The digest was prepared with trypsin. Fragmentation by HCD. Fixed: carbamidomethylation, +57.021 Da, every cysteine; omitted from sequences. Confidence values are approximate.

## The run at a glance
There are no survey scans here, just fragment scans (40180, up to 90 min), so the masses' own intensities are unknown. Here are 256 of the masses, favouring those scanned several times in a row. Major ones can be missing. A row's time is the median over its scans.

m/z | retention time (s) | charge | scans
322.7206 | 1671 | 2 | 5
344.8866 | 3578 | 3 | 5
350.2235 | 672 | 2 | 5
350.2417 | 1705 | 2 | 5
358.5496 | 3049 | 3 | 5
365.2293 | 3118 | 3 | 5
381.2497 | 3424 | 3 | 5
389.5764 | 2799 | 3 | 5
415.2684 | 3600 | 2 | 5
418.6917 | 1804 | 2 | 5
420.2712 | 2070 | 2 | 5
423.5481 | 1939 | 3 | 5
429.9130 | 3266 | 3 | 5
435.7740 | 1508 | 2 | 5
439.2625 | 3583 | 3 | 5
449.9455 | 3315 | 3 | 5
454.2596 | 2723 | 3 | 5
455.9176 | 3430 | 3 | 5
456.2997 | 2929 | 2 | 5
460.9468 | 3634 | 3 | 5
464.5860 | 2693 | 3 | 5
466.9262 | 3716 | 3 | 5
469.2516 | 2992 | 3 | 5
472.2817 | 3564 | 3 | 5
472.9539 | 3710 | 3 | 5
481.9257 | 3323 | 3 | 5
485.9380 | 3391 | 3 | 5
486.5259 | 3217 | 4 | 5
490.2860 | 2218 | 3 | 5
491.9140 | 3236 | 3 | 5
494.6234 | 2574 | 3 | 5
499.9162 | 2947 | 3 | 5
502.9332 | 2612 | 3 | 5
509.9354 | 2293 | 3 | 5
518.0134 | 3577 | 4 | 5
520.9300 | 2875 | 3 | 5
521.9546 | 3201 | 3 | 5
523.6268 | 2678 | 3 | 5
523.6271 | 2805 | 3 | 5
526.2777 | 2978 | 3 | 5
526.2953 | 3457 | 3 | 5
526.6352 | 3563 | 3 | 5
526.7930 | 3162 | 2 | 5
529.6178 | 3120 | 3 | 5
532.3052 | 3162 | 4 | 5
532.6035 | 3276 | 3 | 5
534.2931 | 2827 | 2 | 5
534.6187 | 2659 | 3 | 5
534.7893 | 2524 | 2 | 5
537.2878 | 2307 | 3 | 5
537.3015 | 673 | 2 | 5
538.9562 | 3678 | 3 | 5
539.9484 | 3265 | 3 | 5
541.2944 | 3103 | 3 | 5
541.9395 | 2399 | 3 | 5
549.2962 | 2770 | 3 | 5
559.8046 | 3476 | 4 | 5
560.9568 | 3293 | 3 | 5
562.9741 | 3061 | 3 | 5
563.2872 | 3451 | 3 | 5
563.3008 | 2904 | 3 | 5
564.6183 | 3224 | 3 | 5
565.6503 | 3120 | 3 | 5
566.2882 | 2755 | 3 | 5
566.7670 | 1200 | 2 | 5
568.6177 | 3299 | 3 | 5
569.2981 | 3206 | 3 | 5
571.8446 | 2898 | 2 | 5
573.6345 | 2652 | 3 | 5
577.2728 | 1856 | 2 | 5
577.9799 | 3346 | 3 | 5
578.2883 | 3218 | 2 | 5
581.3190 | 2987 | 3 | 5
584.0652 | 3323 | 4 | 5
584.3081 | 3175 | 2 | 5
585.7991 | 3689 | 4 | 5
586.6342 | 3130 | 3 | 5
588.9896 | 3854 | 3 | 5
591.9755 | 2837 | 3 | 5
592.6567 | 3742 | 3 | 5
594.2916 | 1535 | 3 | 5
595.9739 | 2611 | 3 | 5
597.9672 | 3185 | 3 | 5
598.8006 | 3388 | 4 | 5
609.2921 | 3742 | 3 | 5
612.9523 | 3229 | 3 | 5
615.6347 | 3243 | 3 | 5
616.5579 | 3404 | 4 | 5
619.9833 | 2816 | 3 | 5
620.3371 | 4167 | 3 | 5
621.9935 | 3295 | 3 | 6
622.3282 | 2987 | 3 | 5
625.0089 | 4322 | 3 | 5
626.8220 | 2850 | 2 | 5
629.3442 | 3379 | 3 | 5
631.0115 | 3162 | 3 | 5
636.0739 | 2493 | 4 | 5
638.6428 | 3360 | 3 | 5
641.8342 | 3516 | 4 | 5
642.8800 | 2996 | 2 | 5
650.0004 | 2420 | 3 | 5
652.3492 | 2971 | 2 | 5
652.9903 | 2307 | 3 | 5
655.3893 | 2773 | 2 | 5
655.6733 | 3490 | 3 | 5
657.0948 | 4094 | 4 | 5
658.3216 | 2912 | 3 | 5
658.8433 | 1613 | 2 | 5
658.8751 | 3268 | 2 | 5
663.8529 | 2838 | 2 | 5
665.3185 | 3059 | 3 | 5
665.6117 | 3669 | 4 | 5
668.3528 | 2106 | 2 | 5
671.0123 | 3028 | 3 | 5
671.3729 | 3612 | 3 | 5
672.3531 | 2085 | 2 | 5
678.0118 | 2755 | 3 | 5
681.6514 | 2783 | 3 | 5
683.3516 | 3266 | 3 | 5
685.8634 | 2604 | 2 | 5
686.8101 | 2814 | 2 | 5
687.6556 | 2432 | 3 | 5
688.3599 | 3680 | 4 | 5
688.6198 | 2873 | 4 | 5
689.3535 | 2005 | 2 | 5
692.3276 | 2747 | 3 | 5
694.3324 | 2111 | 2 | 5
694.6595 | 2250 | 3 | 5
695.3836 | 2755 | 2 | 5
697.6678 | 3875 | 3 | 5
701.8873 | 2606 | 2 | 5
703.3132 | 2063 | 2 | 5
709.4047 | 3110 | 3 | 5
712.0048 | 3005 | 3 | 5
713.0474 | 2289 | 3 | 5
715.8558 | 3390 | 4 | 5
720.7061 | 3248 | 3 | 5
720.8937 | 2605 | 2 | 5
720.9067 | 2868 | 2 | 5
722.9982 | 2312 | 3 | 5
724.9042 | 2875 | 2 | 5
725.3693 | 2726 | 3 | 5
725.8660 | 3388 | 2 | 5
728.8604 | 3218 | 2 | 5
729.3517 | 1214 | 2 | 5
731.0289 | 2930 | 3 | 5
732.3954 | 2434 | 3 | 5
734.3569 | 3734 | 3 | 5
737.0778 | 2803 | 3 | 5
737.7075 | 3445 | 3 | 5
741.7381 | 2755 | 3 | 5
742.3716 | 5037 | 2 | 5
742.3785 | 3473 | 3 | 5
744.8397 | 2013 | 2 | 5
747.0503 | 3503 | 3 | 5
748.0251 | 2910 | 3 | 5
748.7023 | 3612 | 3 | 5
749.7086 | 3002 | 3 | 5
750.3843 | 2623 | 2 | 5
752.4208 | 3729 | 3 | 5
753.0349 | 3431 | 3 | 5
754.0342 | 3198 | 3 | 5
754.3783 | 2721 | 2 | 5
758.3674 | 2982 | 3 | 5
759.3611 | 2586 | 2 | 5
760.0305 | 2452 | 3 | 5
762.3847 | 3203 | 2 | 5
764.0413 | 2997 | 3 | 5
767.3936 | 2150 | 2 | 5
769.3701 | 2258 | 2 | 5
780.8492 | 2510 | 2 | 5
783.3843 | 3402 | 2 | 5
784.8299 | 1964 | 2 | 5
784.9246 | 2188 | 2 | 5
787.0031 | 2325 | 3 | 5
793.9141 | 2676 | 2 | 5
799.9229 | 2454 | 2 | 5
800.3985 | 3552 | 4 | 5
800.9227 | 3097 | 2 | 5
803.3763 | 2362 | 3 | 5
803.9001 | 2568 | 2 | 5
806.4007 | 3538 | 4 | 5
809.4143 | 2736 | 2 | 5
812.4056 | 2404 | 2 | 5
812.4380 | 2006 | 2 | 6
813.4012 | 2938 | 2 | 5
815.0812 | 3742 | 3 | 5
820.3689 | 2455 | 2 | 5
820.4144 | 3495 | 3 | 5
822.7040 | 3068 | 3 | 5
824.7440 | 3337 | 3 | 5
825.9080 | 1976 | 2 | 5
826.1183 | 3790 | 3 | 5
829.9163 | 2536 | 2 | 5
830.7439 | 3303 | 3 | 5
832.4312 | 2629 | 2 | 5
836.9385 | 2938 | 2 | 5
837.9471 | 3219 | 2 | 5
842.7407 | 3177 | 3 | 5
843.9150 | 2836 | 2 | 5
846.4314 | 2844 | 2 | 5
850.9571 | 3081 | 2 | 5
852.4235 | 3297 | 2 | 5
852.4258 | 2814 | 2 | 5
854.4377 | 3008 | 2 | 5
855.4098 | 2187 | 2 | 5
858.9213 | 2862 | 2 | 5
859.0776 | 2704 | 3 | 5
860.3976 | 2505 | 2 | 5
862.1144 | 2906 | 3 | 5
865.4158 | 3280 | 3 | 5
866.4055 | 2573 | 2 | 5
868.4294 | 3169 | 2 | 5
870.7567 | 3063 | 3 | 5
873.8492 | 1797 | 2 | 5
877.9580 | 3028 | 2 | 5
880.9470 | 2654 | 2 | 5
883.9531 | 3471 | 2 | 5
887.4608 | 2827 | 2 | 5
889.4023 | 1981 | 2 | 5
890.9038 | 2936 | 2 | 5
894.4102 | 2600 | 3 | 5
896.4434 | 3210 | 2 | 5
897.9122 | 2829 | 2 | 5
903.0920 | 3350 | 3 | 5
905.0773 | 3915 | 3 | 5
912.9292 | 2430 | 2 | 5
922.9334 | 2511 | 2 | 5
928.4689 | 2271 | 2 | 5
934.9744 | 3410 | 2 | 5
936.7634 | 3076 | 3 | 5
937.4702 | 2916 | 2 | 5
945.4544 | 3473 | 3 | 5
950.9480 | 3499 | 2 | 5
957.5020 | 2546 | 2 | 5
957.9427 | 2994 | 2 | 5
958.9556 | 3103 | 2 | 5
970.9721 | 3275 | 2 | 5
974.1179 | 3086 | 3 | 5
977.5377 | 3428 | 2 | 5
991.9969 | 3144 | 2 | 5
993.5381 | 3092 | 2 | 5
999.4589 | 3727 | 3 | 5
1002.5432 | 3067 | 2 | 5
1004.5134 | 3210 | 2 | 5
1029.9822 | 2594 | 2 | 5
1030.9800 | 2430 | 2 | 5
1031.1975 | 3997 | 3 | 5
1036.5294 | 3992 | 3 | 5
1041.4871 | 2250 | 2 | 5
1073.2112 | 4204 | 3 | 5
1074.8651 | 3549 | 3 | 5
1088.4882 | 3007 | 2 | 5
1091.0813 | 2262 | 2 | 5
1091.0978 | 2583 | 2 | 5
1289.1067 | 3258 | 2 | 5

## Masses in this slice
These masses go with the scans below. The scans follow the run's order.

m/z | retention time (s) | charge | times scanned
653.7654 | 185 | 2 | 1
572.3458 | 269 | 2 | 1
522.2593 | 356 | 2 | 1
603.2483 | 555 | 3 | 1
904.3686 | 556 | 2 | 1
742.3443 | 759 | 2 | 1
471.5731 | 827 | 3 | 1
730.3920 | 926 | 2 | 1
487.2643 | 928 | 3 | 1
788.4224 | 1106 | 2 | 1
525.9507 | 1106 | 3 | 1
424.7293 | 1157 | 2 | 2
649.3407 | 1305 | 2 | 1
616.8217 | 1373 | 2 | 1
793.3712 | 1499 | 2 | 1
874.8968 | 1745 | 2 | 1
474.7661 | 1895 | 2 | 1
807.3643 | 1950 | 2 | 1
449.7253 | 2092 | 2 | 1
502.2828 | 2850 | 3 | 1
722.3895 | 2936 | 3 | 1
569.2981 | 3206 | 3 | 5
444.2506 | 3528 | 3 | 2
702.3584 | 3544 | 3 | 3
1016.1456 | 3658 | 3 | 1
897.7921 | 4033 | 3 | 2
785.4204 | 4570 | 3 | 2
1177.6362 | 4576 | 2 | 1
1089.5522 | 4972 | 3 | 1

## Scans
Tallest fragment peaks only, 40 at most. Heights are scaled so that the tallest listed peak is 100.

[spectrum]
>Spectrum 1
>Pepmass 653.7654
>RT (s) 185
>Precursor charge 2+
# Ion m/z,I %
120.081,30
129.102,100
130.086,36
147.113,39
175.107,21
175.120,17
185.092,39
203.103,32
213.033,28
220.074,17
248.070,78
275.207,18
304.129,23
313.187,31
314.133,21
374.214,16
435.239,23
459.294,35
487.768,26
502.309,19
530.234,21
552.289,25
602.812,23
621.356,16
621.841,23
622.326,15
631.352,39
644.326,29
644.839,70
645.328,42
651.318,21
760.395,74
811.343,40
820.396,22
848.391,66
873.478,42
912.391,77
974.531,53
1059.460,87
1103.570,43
Ranking:
* SCFTCTDCKK (confidence 0.99)
Marked peaks: F immonium 120.081 | y1-18 129.102 | y1-17 130.086 | y1 147.113 | a2 220.074 | b2 248.070 | y2 275.207 | y3 435.239 | y8^2 530.234 | y5 651.318 | y6 811.343 | y7 912.391 | y8 1059.460

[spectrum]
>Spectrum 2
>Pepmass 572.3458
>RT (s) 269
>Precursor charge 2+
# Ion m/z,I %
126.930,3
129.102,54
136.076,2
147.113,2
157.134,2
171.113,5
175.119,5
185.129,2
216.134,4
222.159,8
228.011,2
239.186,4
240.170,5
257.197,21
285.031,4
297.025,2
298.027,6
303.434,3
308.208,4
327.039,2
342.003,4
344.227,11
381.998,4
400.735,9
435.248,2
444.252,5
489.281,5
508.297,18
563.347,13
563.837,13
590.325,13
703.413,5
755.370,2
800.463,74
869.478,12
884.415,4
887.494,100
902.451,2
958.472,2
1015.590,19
Ranking: unassigned

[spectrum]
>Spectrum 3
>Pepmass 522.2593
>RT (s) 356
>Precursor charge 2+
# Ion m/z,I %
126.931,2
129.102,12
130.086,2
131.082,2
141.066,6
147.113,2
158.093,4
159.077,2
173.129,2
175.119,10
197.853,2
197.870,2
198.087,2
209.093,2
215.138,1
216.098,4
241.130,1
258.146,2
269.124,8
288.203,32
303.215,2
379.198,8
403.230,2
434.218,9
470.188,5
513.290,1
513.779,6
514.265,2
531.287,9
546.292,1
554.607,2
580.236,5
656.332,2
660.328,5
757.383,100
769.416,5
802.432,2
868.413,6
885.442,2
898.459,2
Ranking:
* ASQPEQDIR (confidence 0.99)
Marked peaks: a2 131.082 | b2-18 141.066 | y1-17 158.093 | b2 159.077 | y1 175.119 | int. SQ-18 198.087 | int. SQ 216.098 | b3-18 269.124 | y2 288.203 | y6^2 379.198 | y3 403.230 | y7-18^2 434.218 | int. PEQD 470.188 | y4-17 514.265 | y4 531.287 | y5 660.328 | y6 757.383 | y7-17 868.413 | y7 885.442

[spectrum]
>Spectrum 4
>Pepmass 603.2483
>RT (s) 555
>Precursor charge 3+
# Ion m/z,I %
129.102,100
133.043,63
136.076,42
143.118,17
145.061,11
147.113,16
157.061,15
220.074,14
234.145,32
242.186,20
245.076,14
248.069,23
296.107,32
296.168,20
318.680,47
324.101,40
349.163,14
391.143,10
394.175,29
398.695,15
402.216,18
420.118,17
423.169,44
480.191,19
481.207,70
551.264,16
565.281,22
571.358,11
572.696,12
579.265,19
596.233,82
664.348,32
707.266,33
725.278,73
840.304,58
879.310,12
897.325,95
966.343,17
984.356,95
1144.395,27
Ranking:
* LKCYVCSGDEDSCSK (confidence 0.99)
Marked peaks: y1-18 129.102 | C(cam) immonium 133.043 | Y immonium 136.076 | int. SG 145.061 | y1 147.113 | int. CS-28 220.074 | y2 234.145 | b2 242.186 | int. DE 245.076 | int. CS 248.069 | int. CY-28 296.107 | int. CY 324.101 | y3 394.175 | b3 402.216 | int. CSGD 420.118 | int. CYV 423.169 | y4 481.207 | int. KCYV 551.264 | b4 565.281 | y10^2 572.696 | y5 596.233 | b5 664.348 | y6-18 707.266 | y6 725.278 | y7 840.304 | y8-18 879.310 | y8 897.325 | y9-18 966.343 | y9 984.356 | y10 1144.395

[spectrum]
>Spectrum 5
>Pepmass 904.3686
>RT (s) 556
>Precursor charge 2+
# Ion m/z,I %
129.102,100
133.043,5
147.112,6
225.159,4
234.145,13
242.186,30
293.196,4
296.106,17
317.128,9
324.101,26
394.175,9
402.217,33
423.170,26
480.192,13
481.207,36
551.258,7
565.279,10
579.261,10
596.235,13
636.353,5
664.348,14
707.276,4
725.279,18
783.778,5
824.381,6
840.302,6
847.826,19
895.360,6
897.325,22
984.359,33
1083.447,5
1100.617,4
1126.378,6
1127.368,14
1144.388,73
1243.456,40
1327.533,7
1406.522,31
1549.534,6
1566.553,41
The same neutral mass as scan 4, in a different charge state and at about the same time. Recurring here: scan 4's y3, y4, y5, y6, y7, y8, y9 and y10.
Ranking:
* LKCYVCSGDEDSCSK (confidence 0.99)
Marked peaks: y1-18 129.102 | C(cam) immonium 133.043 | y1 147.112 | b2-17 225.159 | y2 234.145 | b2 242.186 | int. CY-28 296.106 | int. CY 324.101 | y3 394.175 | b3 402.217 | int. CYV 423.170 | y4 481.207 | b4 565.279 | y5 596.235 | a5 636.353 | b5 664.348 | y6 725.279 | y13^2 783.778 | b6 824.381 | y7 840.302 | y14^2 847.826 | precursor-18^2 895.360 | y8 897.325 | y9 984.359 | y10-18 1126.378 | y10-17 1127.368 | y10 1144.388 | y11 1243.456 | b11 1327.533 | y12 1406.522 | y13-17 1549.534 | y13 1566.553

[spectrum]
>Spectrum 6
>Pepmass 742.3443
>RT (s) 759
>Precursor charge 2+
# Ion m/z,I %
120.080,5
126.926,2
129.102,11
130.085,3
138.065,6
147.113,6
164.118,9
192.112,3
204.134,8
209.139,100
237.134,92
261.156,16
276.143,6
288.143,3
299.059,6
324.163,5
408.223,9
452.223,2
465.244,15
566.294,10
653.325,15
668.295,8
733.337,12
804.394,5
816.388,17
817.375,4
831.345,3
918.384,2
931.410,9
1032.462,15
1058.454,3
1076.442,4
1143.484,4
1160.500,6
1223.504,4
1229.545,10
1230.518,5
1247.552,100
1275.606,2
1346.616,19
Ranking:
* HVSQTDYSTGFGGK (confidence 0.99)
Marked peaks: F immonium 120.080 | y1-18 129.102 | y1-17 130.085 | y1 147.113 | y2 204.134 | a2 209.139 | b2 237.134 | y3 261.156 | b3 324.163 | y4 408.223 | b4 452.223 | y5 465.244 | y6 566.294 | y7 653.325 | b6 668.295 | precursor-18^2 733.337 | y8 816.388 | b8 918.384 | y9 931.410 | y10 1032.462 | b10-18 1058.454 | y11-17 1143.484 | y12-18 1229.545 | y12-17 1230.518 | y12 1247.552 | y13 1346.616

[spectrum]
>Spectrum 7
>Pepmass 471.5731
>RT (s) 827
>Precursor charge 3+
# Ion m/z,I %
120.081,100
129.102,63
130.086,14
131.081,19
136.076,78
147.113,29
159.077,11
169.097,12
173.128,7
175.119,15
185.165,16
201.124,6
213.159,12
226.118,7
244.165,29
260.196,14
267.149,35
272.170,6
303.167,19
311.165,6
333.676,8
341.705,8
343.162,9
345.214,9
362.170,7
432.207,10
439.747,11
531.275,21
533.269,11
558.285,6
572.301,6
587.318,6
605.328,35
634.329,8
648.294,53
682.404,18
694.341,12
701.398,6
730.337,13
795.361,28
Ranking:
* STKDVYNPYTPK (confidence 0.99)
Marked peaks: y1-18 129.102 | y1-17 130.086 | Y immonium 136.076 | y1 147.113 | y2 244.165 | y5^2 303.167 | y3 345.214 | int. PYT 362.170 | b4 432.207 | b5 531.275 | y5-18 587.318 | y5 605.328 | b6 694.341

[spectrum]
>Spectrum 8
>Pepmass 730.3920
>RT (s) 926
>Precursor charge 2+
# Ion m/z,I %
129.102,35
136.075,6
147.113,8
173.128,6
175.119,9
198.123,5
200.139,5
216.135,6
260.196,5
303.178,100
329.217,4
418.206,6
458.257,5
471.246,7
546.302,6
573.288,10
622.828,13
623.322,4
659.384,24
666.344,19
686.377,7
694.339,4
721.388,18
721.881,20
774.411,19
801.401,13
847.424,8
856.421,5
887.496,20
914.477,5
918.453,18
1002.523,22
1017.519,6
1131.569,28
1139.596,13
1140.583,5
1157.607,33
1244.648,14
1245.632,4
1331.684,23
Ranking:
* KSIEDIDLKDQR (confidence 0.99)
Marked peaks: y1 175.119 | b2-18 198.123 | b2 216.135 | y2 303.178 | b3 329.217 | y3 418.206 | b4 458.257 | int. IEDI 471.246 | y4 546.302 | b5 573.288 | y10^2 622.828 | y5 659.384 | y11^2 666.344 | b6 686.377 | precursor-18^2 721.388 | precursor-17^2 721.881 | y6 774.411 | b7 801.401 | y7 887.496 | b8 914.477 | y8 1002.523 | y9 1131.569 | b10-18 1139.596 | b10-17 1140.583 | b10 1157.607 | y10 1244.648 | y11 1331.684

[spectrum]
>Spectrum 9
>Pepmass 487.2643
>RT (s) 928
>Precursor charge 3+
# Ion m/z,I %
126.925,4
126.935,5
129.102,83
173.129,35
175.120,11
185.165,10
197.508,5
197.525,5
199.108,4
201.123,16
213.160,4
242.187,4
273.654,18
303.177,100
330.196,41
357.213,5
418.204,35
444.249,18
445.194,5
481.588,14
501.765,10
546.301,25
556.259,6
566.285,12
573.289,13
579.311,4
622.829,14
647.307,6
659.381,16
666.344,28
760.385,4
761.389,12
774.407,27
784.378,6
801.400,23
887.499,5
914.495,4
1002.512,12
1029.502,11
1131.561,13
The same neutral mass as scan 8, in a different charge state and at about the same time. Shared peaks include scan 8's y4, y5, y6, y7, y8, y9, y10^2 and y11^2.
Ranking:
* KSIEDIDLKDQR (confidence 0.99)
Marked peaks: int. SI-28 173.129 | y1 175.120 | b2-17 199.108 | int. SI 201.123 | int. LK 242.187 | y4^2 273.654 | y2 303.177 | y5^2 330.196 | int. DLK 357.213 | y3 418.204 | y7^2 444.249 | int. SIED 445.194 | precursor-17^3 481.588 | y8^2 501.765 | y4 546.301 | b5-17 556.259 | y9^2 566.285 | b5 573.289 | b10^2 579.311 | y10^2 622.829 | y5 659.381 | y11^2 666.344 | y6 774.407 | b7-17 784.378 | b7 801.400 | y7 887.499 | b8 914.495 | y8 1002.512 | y9 1131.561

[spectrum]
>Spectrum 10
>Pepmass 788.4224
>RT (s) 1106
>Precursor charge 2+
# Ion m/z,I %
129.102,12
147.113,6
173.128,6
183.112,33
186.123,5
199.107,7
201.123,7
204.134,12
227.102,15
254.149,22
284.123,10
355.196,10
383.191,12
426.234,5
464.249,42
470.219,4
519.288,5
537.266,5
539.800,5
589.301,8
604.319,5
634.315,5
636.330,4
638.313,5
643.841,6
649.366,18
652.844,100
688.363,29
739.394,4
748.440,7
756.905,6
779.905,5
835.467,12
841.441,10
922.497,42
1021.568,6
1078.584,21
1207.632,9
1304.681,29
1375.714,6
Ranking:
* VTAPEGVSSVGKPYGK (confidence 0.99)
Marked peaks: y1-18 129.102 | y1 147.113 | a2 173.128 | b2-18 183.112 | y2-18 186.123 | int. PE-28 199.107 | b2 201.123 | y2 204.134 | int. PE 227.102 | b3-18 254.149 | int. PEG 284.123 | int. PEGV 383.191 | y4 464.249 | b6-18 537.266 | y11^2 539.800 | y12^2 604.319 | b7-18 636.330 | y13-18^2 643.841 | y6 649.366 | y13^2 652.844 | y14^2 688.363 | y7 748.440 | precursor-17^2 779.905 | y8 835.467 | y9 922.497 | y10 1021.568 | y11 1078.584 | y12 1207.632 | y13 1304.681 | y14 1375.714

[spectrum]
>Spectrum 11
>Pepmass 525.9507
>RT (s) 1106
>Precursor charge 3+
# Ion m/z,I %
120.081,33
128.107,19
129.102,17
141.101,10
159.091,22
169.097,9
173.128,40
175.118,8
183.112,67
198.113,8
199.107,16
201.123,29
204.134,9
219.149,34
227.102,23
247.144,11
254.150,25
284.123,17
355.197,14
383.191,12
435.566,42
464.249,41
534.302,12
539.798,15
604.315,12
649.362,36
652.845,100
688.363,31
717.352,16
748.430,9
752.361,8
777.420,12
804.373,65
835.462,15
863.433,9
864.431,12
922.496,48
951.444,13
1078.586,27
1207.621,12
The same neutral mass as scan 10, at another charge and at about the same time. Recurring here: scan 10's y8, y9, y11, y11^2, y12, y12^2, y13^2 and y14^2.
Ranking:
* VTAPEGVSSVGKPYGK (confidence 0.99)
Marked peaks: y1-18 129.102 | int. AP-28 141.101 | int. AP 169.097 | a2 173.128 | b2-18 183.112 | int. PE-28 199.107 | b2 201.123 | y2 204.134 | int. PE 227.102 | b3-18 254.150 | int. PEG 284.123 | int. PEGV 383.191 | y13^3 435.566 | y4 464.249 | y11^2 539.798 | y12^2 604.315 | y6 649.362 | y13^2 652.845 | y14^2 688.363 | y7 748.430 | y8 835.462 | y9 922.496 | y11 1078.586 | y12 1207.621

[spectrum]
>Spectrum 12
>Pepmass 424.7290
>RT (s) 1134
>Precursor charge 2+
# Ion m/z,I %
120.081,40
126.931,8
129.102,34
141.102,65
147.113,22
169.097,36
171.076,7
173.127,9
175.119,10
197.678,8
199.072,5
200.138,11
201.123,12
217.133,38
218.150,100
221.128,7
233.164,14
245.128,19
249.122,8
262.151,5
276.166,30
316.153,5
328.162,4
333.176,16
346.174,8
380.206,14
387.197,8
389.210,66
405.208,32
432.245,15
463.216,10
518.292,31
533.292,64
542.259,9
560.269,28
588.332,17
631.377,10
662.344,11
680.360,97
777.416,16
Ranking:
* APFTVDAK (confidence 0.99)
Marked peaks: F immonium 120.081 | y1-18 129.102 | a2 141.102 | y1 147.113 | b2 169.097 | y2-18 200.138 | y2-17 201.123 | int. PF-28 217.133 | y2 218.150 | int. FT-28 221.128 | int. PF 245.128 | int. FT 249.122 | y3-17 316.153 | int. PFT-18 328.162 | y3 333.176 | int. PFT 346.174 | y7-18^2 380.206 | y7^2 389.210 | y4 432.245 | int. FTVD 463.216 | y5 533.292 | int. PFTVD 560.269 | y6-18 662.344 | y6 680.360 | y7 777.416

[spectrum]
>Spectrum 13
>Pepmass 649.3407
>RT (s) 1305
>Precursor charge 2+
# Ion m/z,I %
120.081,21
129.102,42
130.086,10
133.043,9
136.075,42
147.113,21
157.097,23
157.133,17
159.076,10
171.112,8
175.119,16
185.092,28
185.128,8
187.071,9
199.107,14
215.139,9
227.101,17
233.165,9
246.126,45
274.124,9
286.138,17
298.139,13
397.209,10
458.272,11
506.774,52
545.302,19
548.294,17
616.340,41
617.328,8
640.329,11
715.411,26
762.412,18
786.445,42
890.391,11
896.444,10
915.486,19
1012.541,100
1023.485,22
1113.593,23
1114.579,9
Ranking:
* SPTPEAVASPVSR (confidence 0.99)
Marked peaks: a2 157.097 | int. AS 159.076 | int. AV 171.112 | y1 175.119 | b2 185.092 | int. PT 199.107 | int. PE 227.101 | b3 286.138 | int. PEA 298.139 | int. PEAV 397.209 | y4 458.272 | y10^2 506.774 | y5 545.302 | y11-18^2 548.294 | y6 616.340 | precursor-18^2 640.329 | y7 715.411 | y8 786.445 | y9 915.486 | y10 1012.541 | y11 1113.593

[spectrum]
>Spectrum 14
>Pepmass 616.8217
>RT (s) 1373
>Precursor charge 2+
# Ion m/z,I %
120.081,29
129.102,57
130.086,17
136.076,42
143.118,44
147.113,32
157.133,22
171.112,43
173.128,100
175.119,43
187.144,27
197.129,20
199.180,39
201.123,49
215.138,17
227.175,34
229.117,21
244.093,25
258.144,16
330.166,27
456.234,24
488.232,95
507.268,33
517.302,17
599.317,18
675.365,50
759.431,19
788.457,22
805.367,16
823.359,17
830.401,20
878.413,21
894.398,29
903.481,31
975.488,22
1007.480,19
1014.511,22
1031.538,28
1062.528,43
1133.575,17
Ranking:
* VASSEEIAEAVK (confidence 0.99)
Marked peaks: y1-18 129.102 | y1-17 130.086 | a2 143.118 | y1 147.113 | b2 171.112 | b3 258.144 | y5 517.302 | y7 759.431 | y9 975.488 | y10 1062.528 | y11 1133.575

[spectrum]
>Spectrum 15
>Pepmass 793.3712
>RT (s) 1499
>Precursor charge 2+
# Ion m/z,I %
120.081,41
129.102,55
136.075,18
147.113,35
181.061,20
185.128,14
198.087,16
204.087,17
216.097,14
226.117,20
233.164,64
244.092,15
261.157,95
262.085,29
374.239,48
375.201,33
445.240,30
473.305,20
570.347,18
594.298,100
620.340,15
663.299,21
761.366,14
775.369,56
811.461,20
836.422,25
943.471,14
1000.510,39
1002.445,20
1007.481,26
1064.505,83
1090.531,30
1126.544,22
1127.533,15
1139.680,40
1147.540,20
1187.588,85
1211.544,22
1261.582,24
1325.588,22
Ranking:
* IFNM(ox)GGNSEM(ox)VLNK (confidence 0.99)
Marked peaks: F immonium 120.081 | y1-18 129.102 | y1 147.113 | a2 233.164 | b2 261.157 | int. NM(ox) 262.085 | y3 374.239 | b3 375.201 | y4 473.305 | y5 620.340 | y12^2 663.299 | precursor-64^2 761.366 | y7 836.422 | y10-64 1000.510 | y9 1007.481 | y10 1064.505 | y11-64 1147.540 | y11 1211.544 | y12-64 1261.582 | b12 1325.588

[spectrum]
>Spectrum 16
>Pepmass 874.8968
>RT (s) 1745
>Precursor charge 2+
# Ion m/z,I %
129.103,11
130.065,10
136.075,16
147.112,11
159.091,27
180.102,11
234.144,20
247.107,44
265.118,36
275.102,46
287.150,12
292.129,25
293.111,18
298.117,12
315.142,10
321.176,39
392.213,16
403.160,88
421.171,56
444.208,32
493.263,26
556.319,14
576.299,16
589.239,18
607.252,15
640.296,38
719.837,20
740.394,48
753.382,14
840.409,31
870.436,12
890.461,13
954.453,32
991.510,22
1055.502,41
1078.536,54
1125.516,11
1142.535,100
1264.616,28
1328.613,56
Ranking:
* EYQWSTNSIM(ox)TASSK (confidence 0.99)
Marked peaks: y1-18 129.103 | Y immonium 136.075 | y1 147.112 | W immonium 159.091 | y2 234.144 | a2 265.118 | b2-18 275.102 | int. QW-28 287.150 | int. YQ 292.129 | b2 293.111 | int. QW 315.142 | y3 321.176 | y4 392.213 | b3-18 403.160 | b3 421.171 | y5 493.263 | y6-64 576.299 | b4-18 589.239 | b4 607.252 | y6 640.296 | y13-18^2 719.837 | y7 753.382 | y8 840.409 | y9-64 890.461 | y9 954.453 | y10-64 991.510 | y10 1055.502 | y11-64 1078.536 | y11-17 1125.516 | y11 1142.535 | y12-64 1264.616 | y12 1328.613

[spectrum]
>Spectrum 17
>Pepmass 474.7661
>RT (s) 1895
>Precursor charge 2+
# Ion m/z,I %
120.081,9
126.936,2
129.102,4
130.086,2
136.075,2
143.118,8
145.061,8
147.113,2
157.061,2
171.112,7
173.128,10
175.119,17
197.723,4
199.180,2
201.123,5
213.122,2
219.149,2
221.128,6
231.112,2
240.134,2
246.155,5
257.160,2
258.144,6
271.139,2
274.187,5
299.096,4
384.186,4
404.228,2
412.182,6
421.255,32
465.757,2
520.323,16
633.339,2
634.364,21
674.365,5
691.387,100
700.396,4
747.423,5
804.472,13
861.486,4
Ranking:
* SGLGNVFVR (confidence 0.99)
Marked peaks: F immonium 120.081 | int. GL-28 143.118 | b2 145.061 | int. GL 171.112 | y1 175.119 | b3-18 240.134 | y2-17 257.160 | b3 258.144 | int. GNV 271.139 | y2 274.187 | y3-17 404.228 | b5-17 412.182 | y3 421.255 | precursor-18^2 465.757 | y4 520.323 | y5 634.364 | y6-17 674.365 | y6 691.387 | y7 804.472 | y8 861.486

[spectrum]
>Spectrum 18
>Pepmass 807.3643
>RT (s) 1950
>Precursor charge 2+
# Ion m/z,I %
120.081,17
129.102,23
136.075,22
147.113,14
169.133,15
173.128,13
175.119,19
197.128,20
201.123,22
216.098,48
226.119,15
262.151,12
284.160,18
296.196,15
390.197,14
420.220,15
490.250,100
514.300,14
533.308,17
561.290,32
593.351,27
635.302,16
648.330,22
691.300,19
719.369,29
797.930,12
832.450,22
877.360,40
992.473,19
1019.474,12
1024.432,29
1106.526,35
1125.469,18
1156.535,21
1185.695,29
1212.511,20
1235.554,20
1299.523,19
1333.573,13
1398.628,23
Ranking:
* SQYENCLADLSSAR (confidence 0.99)
Marked peaks: Y immonium 136.075 | y1 175.119 | b2 216.098 | y4 420.220 | y5 533.308 | y6 648.330 | y12-17^2 691.300 | y7 719.369 | y8 832.450 | y9 992.473 | y10 1106.526 | y12 1398.628

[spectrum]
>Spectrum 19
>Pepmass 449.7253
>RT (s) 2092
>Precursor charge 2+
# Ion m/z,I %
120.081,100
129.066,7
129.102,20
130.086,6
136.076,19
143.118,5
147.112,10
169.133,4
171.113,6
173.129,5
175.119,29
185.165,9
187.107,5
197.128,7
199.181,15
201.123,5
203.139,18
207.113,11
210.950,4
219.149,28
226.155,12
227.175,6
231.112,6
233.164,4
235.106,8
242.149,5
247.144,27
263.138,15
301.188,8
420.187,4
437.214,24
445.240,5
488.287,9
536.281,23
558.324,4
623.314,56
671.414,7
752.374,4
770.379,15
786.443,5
Ranking:
* GAFSVFDR (confidence 0.99)
Marked peaks: F immonium 120.081 | b2 129.066 | y1 175.119 | int. SV 187.107 | int. FS-28 207.113 | int. VF-28 219.149 | int. FS 235.106 | int. VF 247.144 | y3-17 420.187 | y3 437.214 | y4 536.281 | y5 623.314 | y6-18 752.374 | y6 770.379

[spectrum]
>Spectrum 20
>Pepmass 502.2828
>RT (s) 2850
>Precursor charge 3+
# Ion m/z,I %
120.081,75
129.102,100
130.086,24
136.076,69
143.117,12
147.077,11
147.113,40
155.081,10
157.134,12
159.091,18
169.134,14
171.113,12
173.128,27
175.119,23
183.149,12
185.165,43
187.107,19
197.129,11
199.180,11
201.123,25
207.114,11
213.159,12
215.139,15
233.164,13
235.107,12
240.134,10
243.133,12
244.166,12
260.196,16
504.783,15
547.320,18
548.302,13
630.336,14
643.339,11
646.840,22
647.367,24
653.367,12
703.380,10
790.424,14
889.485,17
Ranking:
* VIAYLEKDSPEIK (confidence 0.80)
* EIYKNPIVSINSK (confidence 0.10)
Marked peaks, taking the likeliest candidate: y1-18 129.102 | y1-17 130.086 | Y immonium 136.076 | y1 147.113 | a2 185.165 | b2 213.159 | y2 260.196 | y11^2 646.840 | y12^2 703.380

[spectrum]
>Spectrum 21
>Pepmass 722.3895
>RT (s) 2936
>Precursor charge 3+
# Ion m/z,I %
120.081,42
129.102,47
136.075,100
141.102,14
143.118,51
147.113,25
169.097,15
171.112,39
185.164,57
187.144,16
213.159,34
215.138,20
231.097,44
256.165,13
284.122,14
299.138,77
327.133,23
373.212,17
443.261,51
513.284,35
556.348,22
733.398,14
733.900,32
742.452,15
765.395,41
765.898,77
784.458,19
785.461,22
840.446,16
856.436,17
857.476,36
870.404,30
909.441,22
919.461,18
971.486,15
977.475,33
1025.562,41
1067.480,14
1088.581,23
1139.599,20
Ranking:
* AVESEGKPLVEPADSVLPAGAK isolated at M+1 (confidence 0.90)
Marked peaks: y1-18 129.102 | a2 143.118 | y1 147.113 | b2 171.112 | int. PAD 284.122 | y5 443.261 | y11^2 513.284 | y6 556.348 | y8 742.452 | y9-17 840.446 | y9 857.476 | y11 1025.562 | b11 1139.599

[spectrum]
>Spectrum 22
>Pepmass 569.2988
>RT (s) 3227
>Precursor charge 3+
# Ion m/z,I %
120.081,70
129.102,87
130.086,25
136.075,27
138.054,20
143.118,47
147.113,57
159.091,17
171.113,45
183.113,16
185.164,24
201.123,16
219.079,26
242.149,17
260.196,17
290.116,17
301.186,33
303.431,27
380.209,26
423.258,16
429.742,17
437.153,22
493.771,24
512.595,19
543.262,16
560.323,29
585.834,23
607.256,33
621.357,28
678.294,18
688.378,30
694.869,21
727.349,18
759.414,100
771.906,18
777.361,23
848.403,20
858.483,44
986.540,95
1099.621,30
Ranking:
* VAM(ox)M(ox)AALGAVAQHYIK (confidence 0.99)
Marked peaks: y1-18 129.102 | y1-17 130.086 | Y immonium 136.075 | a2 143.118 | y1 147.113 | b2 171.113 | int. AM(ox) 219.079 | int. ALG 242.149 | y2 260.196 | int. M(ox)AA 290.116 | y6^2 380.209 | y3 423.258 | y7^2 429.742 | int. AM(ox)M(ox)A 437.153 | y9^2 493.771 | y14^3 512.595 | b6-64 543.262 | y4 560.323 | y11^2 585.834 | b6 607.256 | y12^2 621.357 | y5 688.378 | y13^2 694.869 | y6 759.414 | b8 777.361 | b9 848.403 | y7 858.483 | y9 986.540 | y10 1099.621

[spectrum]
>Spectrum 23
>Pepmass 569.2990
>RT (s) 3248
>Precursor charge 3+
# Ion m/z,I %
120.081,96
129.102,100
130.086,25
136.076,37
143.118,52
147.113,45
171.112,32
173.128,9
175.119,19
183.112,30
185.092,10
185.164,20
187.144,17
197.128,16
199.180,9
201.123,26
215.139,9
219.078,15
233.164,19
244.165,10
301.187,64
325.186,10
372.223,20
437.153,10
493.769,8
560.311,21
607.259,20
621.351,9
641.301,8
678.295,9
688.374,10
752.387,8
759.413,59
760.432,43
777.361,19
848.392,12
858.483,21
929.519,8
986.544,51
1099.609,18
The same precursor as scan 22 and at about the same time. Recurring here: that scan's y4, y5, y6, y7, y9, y9^2, y10 and y12^2.
Ranking:
* VAM(ox)M(ox)AALGAVAQHYIK (confidence 0.99)
Marked peaks: y1-18 129.102 | y1-17 130.086 | Y immonium 136.076 | a2 143.118 | y1 147.113 | b2 171.112 | int. AM(ox) 219.078 | int. AM(ox)M(ox)A 437.153 | y9^2 493.769 | y4 560.311 | b6 607.259 | y12^2 621.351 | y5 688.374 | y6 759.413 | b8 777.361 | b9 848.392 | y7 858.483 | y8 929.519 | y9 986.544 | y10 1099.609

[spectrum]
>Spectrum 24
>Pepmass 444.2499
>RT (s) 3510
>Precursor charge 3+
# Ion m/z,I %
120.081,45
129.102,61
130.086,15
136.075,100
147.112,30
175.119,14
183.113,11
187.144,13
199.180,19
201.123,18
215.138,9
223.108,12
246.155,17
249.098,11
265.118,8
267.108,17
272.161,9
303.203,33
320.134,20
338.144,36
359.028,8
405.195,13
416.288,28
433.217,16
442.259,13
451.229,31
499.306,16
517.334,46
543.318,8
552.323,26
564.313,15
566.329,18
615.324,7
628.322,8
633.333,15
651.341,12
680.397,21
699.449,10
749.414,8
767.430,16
Ranking:
* EHALLSYTLGVK (confidence 0.99)
Marked peaks: y1-18 129.102 | y1-17 130.086 | Y immonium 136.075 | y1 147.112 | int. LS-18 183.113 | int. TL-28 187.144 | int. LS 201.123 | int. TL 215.138 | b2-18 249.098 | int. YT 265.118 | b2 267.108 | int. TLG 272.161 | y3 303.203 | b3-18 320.134 | b3 338.144 | y4 416.288 | b4-18 433.217 | b4 451.229 | y5 517.334 | b5 564.313 | b6-18 633.333 | b6 651.341 | y6 680.397 | y7-18 749.414 | y7 767.430

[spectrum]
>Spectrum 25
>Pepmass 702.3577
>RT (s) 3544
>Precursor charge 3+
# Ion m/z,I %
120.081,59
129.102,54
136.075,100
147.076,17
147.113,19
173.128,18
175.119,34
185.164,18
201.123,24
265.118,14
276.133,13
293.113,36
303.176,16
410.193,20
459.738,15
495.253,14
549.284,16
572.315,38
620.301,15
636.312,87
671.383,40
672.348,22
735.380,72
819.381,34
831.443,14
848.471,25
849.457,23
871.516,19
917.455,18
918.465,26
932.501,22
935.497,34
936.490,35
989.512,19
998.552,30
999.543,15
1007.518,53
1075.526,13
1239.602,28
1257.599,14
Ranking:
* KGYLAASSASAYSLVSM(ox)VQR (confidence 0.90)
Marked peaks: Y immonium 136.075 | int. SL-28 173.128 | y1 175.119 | int. SL 201.123 | y2 303.176 | b10-18^2 459.738 | b11-18^2 495.253 | y4 549.284 | y5-64 572.315 | b13-18^2 620.301 | y5 636.312 | y6-64 671.383 | y6 735.380 | b9-18 831.443 | y7 848.471 | b9 849.457 | b10-18 918.465 | y8 935.497 | b10 936.490 | b11-18 989.512 | b11 1007.518 | b13-18 1239.602 | b13 1257.599

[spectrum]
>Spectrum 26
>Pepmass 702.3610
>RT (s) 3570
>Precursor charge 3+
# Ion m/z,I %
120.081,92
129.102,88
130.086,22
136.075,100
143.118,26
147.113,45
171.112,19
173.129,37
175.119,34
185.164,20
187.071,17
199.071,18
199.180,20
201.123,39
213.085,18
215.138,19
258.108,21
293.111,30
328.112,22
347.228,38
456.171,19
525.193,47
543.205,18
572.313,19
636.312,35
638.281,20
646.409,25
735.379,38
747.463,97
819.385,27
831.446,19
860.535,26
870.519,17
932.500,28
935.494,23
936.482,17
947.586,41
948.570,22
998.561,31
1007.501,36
Same precursor as scan 25 and at about the same time. Recurring here: scan 25's b10, y1, y5, y6 and y8.
Ranking:
* KGYLAASSASAYSLVSM(ox)VQR (confidence 0.90)
Marked peaks: Y immonium 136.075 | y1 175.119 | y5-64 572.313 | y5 636.312 | y6 735.379 | y8 935.494 | b10 936.482

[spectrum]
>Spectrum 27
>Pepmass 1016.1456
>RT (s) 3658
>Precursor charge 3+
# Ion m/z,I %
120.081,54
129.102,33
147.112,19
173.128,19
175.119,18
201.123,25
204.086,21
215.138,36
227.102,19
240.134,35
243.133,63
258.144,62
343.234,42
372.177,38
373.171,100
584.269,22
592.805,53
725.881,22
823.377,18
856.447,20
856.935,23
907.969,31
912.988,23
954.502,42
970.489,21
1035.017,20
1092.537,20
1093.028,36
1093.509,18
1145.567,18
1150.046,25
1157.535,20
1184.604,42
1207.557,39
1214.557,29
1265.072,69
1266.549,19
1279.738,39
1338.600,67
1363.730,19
Ranking:
* ISGLFDDDDEDLFNSPSPKPSPSPNVTR (confidence 0.99)
Marked peaks: F immonium 120.081 | a2 173.128 | y1 175.119 | b2 201.123 | b3-18 240.134 | b3 258.144 | y14^2 725.881 | y16^2 856.447 | y17^2 912.988 | y9 954.502 | y18^2 970.489 | y19^2 1035.017 | y20^2 1092.537 | y21^2 1150.046 | y22^2 1207.557 | y23^2 1265.072 | y24^2 1338.600 | y13 1363.730

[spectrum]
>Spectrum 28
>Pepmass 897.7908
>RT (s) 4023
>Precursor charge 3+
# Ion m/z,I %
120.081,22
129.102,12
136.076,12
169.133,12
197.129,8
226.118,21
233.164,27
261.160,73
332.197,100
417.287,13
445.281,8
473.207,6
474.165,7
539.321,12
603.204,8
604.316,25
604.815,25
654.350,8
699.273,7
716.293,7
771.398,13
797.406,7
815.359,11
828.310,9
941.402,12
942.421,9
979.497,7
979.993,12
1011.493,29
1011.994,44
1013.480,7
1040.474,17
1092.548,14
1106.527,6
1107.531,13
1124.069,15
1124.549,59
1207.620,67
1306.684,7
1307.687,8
Ranking:
* LFALPQPNM(ox)DELVPVEEVDKYTK (confidence 0.85)
Marked peaks: F immonium 120.081 | y1-18 129.102 | Y immonium 136.076 | int. VP-28 169.133 | int. VP 197.129 | int. PQ 226.118 | a2 233.164 | b2 261.160 | b3 332.197 | a4 417.287 | b4 445.281 | int. PNM(ox)D 474.165 | y4 539.321 | int. PNM(ox)DE 603.204 | y10^2 604.316 | y10^2 isotope 604.815 | y5 654.350 | int. PQPNM(ox)D 699.273 | int. PNM(ox)DEL 716.293 | y8 1011.493 | y9-18 1092.548 | y10 1207.620 | y11 1306.684 | y11 isotope 1307.687

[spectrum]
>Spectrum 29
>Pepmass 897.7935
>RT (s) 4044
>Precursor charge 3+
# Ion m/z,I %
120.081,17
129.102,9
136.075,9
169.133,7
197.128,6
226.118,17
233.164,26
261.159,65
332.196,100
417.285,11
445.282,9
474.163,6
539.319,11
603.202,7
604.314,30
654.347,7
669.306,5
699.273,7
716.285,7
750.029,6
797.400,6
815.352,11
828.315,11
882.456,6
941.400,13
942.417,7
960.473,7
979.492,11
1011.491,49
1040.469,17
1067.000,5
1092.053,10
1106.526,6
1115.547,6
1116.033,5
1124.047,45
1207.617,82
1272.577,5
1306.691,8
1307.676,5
Same precursor as scan 28 and at about the same time. Recurring here: that scan's b3, b4, y4, y5, y8, y10, y10^2 and y11.
Ranking:
* LFALPQPNM(ox)DELVPVEEVDKYTK (confidence 0.85)
Marked peaks: F immonium 120.081 | y1-18 129.102 | Y immonium 136.075 | int. VP-28 169.133 | int. VP 197.128 | int. PQ 226.118 | a2 233.164 | b2 261.159 | b3 332.196 | a4 417.285 | b4 445.282 | int. PNM(ox)D 474.163 | y4 539.319 | y10^2 604.314 | y5 654.347 | int. PVEEVD 669.306 | int. PQPNM(ox)D 699.273 | y7 882.456 | y8 1011.491 | y18-17^2 1067.000 | y19-64^2 1092.053 | y19-17^2 1115.547 | y19^2 1124.047 | y10 1207.617 | b11 1272.577 | y11 1306.691

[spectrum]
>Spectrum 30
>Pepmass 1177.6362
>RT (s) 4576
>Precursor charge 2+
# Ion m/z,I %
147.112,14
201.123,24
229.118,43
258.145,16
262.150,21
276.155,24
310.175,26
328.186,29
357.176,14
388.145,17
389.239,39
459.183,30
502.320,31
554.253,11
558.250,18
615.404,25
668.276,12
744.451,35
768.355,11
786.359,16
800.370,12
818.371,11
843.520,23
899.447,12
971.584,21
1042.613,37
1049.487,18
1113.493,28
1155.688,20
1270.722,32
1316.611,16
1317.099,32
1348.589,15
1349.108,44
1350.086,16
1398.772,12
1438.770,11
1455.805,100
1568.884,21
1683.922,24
Ranking:
* EVVAGSQDIGQDLAQVELLIEK (confidence 0.90)
Marked peaks: y1 147.112 | a2 201.123 | b2 229.118 | y2-18 258.145 | y2 276.155 | b3-18 310.175 | b3 328.186 | int. QDI 357.176 | int. GSQD 388.145 | y3 389.239 | y4 502.320 | y5 615.404 | y6 744.451 | b8-18 768.355 | b8 786.359 | y7 843.520 | b9 899.447 | y8 971.584 | y9 1042.613 | y10 1155.688 | y11 1270.722 | y12 1398.772 | y13-17 1438.770 | y13 1455.805 | y14 1568.884 | y15 1683.922

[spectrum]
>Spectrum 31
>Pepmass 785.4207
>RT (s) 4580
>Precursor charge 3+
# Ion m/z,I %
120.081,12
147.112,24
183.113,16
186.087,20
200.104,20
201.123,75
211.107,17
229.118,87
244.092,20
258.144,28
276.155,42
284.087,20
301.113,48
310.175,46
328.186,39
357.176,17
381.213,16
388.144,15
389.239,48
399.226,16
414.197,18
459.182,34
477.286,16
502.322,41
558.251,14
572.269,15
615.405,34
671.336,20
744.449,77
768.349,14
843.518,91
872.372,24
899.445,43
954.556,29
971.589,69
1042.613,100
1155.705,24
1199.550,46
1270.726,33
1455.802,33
The same neutral mass as scan 30, in a different charge state and at about the same time. The peaks in common include scan 30's y4, y5, y6, y7, y9, y10, y11 and y13.
Ranking:
* EVVAGSQDIGQDLAQVELLIEK (confidence 0.99)
Marked peaks: y1 147.112 | int. GQ 186.087 | int. AQ 200.104 | a2 201.123 | b2-18 211.107 | b2 229.118 | int. QD 244.092 | y2-18 258.144 | y2 276.155 | int. GQD 301.113 | b3-18 310.175 | b3 328.186 | int. QDI 357.176 | b4-18 381.213 | int. GSQD 388.144 | y3 389.239 | b4 399.226 | int. QDIG 414.197 | y8-18^2 477.286 | y4 502.322 | y5 615.405 | b7 671.336 | y6 744.449 | b8-18 768.349 | y7 843.518 | b9 899.445 | y8-17 954.556 | y9 1042.613 | y10 1155.705 | b12 1199.550 | y11 1270.726 | y13 1455.802

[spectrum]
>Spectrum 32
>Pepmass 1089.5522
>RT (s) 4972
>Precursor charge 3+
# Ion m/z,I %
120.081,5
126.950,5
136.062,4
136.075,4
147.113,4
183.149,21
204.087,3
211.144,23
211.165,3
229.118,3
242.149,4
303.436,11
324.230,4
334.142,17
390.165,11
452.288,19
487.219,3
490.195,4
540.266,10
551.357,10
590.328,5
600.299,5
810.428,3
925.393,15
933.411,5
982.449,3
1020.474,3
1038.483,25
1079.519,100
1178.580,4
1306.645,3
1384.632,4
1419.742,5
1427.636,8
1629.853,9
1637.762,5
Ranking:
* YGITDEM(ox)VLPYEPIPIIQVPGYGDLCAVK (confidence 0.90)
Marked peaks: Y immonium 136.075 | y1 147.113 | int. LP-28 183.149 | int. LP 211.144 | int. DL 229.118 | int. IQ 242.149 | int. IPI 324.230 | int. PYE 390.165 | int. PIIQ 452.288 | int. PYEP 487.219 | int. PGYGD 490.195 | y10^2 540.266 | int. PIIQV 551.357 | y5 590.328 | int. PYEPI 600.299 | b8 925.393 | y9 982.449 | b9-18 1020.474 | b9 1038.483 | y10 1079.519 | y11 1178.580 | y12 1306.645 | y13 1419.742 | b12 1427.636 | y15 1629.853 | b14 1637.762

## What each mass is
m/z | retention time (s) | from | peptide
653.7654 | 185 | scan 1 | SCFTCTDCKK
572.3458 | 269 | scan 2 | unassigned
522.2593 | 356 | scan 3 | ASQPEQDIR
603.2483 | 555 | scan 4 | LKCYVCSGDEDSCSK
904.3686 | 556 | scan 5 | LKCYVCSGDEDSCSK
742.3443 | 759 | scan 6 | HVSQTDYSTGFGGK
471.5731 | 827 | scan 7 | STKDVYNPYTPK
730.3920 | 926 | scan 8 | KSIEDIDLKDQR
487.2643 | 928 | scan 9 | KSIEDIDLKDQR
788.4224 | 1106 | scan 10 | VTAPEGVSSVGKPYGK
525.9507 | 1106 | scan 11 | VTAPEGVSSVGKPYGK
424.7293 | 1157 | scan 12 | APFTVDAK
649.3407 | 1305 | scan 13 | SPTPEAVASPVSR
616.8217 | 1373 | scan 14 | VASSEEIAEAVK
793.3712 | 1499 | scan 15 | IFNM(ox)GGNSEM(ox)VLNK
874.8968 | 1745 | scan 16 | EYQWSTNSIM(ox)TASSK
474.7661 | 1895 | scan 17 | SGLGNVFVR
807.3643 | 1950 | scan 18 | SQYENCLADLSSAR
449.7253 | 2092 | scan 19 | GAFSVFDR
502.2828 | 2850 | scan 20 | VIAYLEKDSPEIK (uncertain)
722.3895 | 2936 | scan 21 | AVESEGKPLVEPADSVLPAGAK isolated at M+1
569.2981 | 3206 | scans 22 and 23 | VAM(ox)M(ox)AALGAVAQHYIK
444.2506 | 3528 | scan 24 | EHALLSYTLGVK
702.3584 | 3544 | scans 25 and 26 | KGYLAASSASAYSLVSM(ox)VQR
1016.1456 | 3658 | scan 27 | ISGLFDDDDEDLFNSPSPKPSPSPNVTR
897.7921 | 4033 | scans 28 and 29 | LFALPQPNM(ox)DELVPVEEVDKYTK
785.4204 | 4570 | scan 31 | EVVAGSQDIGQDLAQVELLIEK
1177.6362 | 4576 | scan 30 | EVVAGSQDIGQDLAQVELLIEK
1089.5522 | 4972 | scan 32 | YGITDEM(ox)VLPYEPIPIIQVPGYGDLCAVK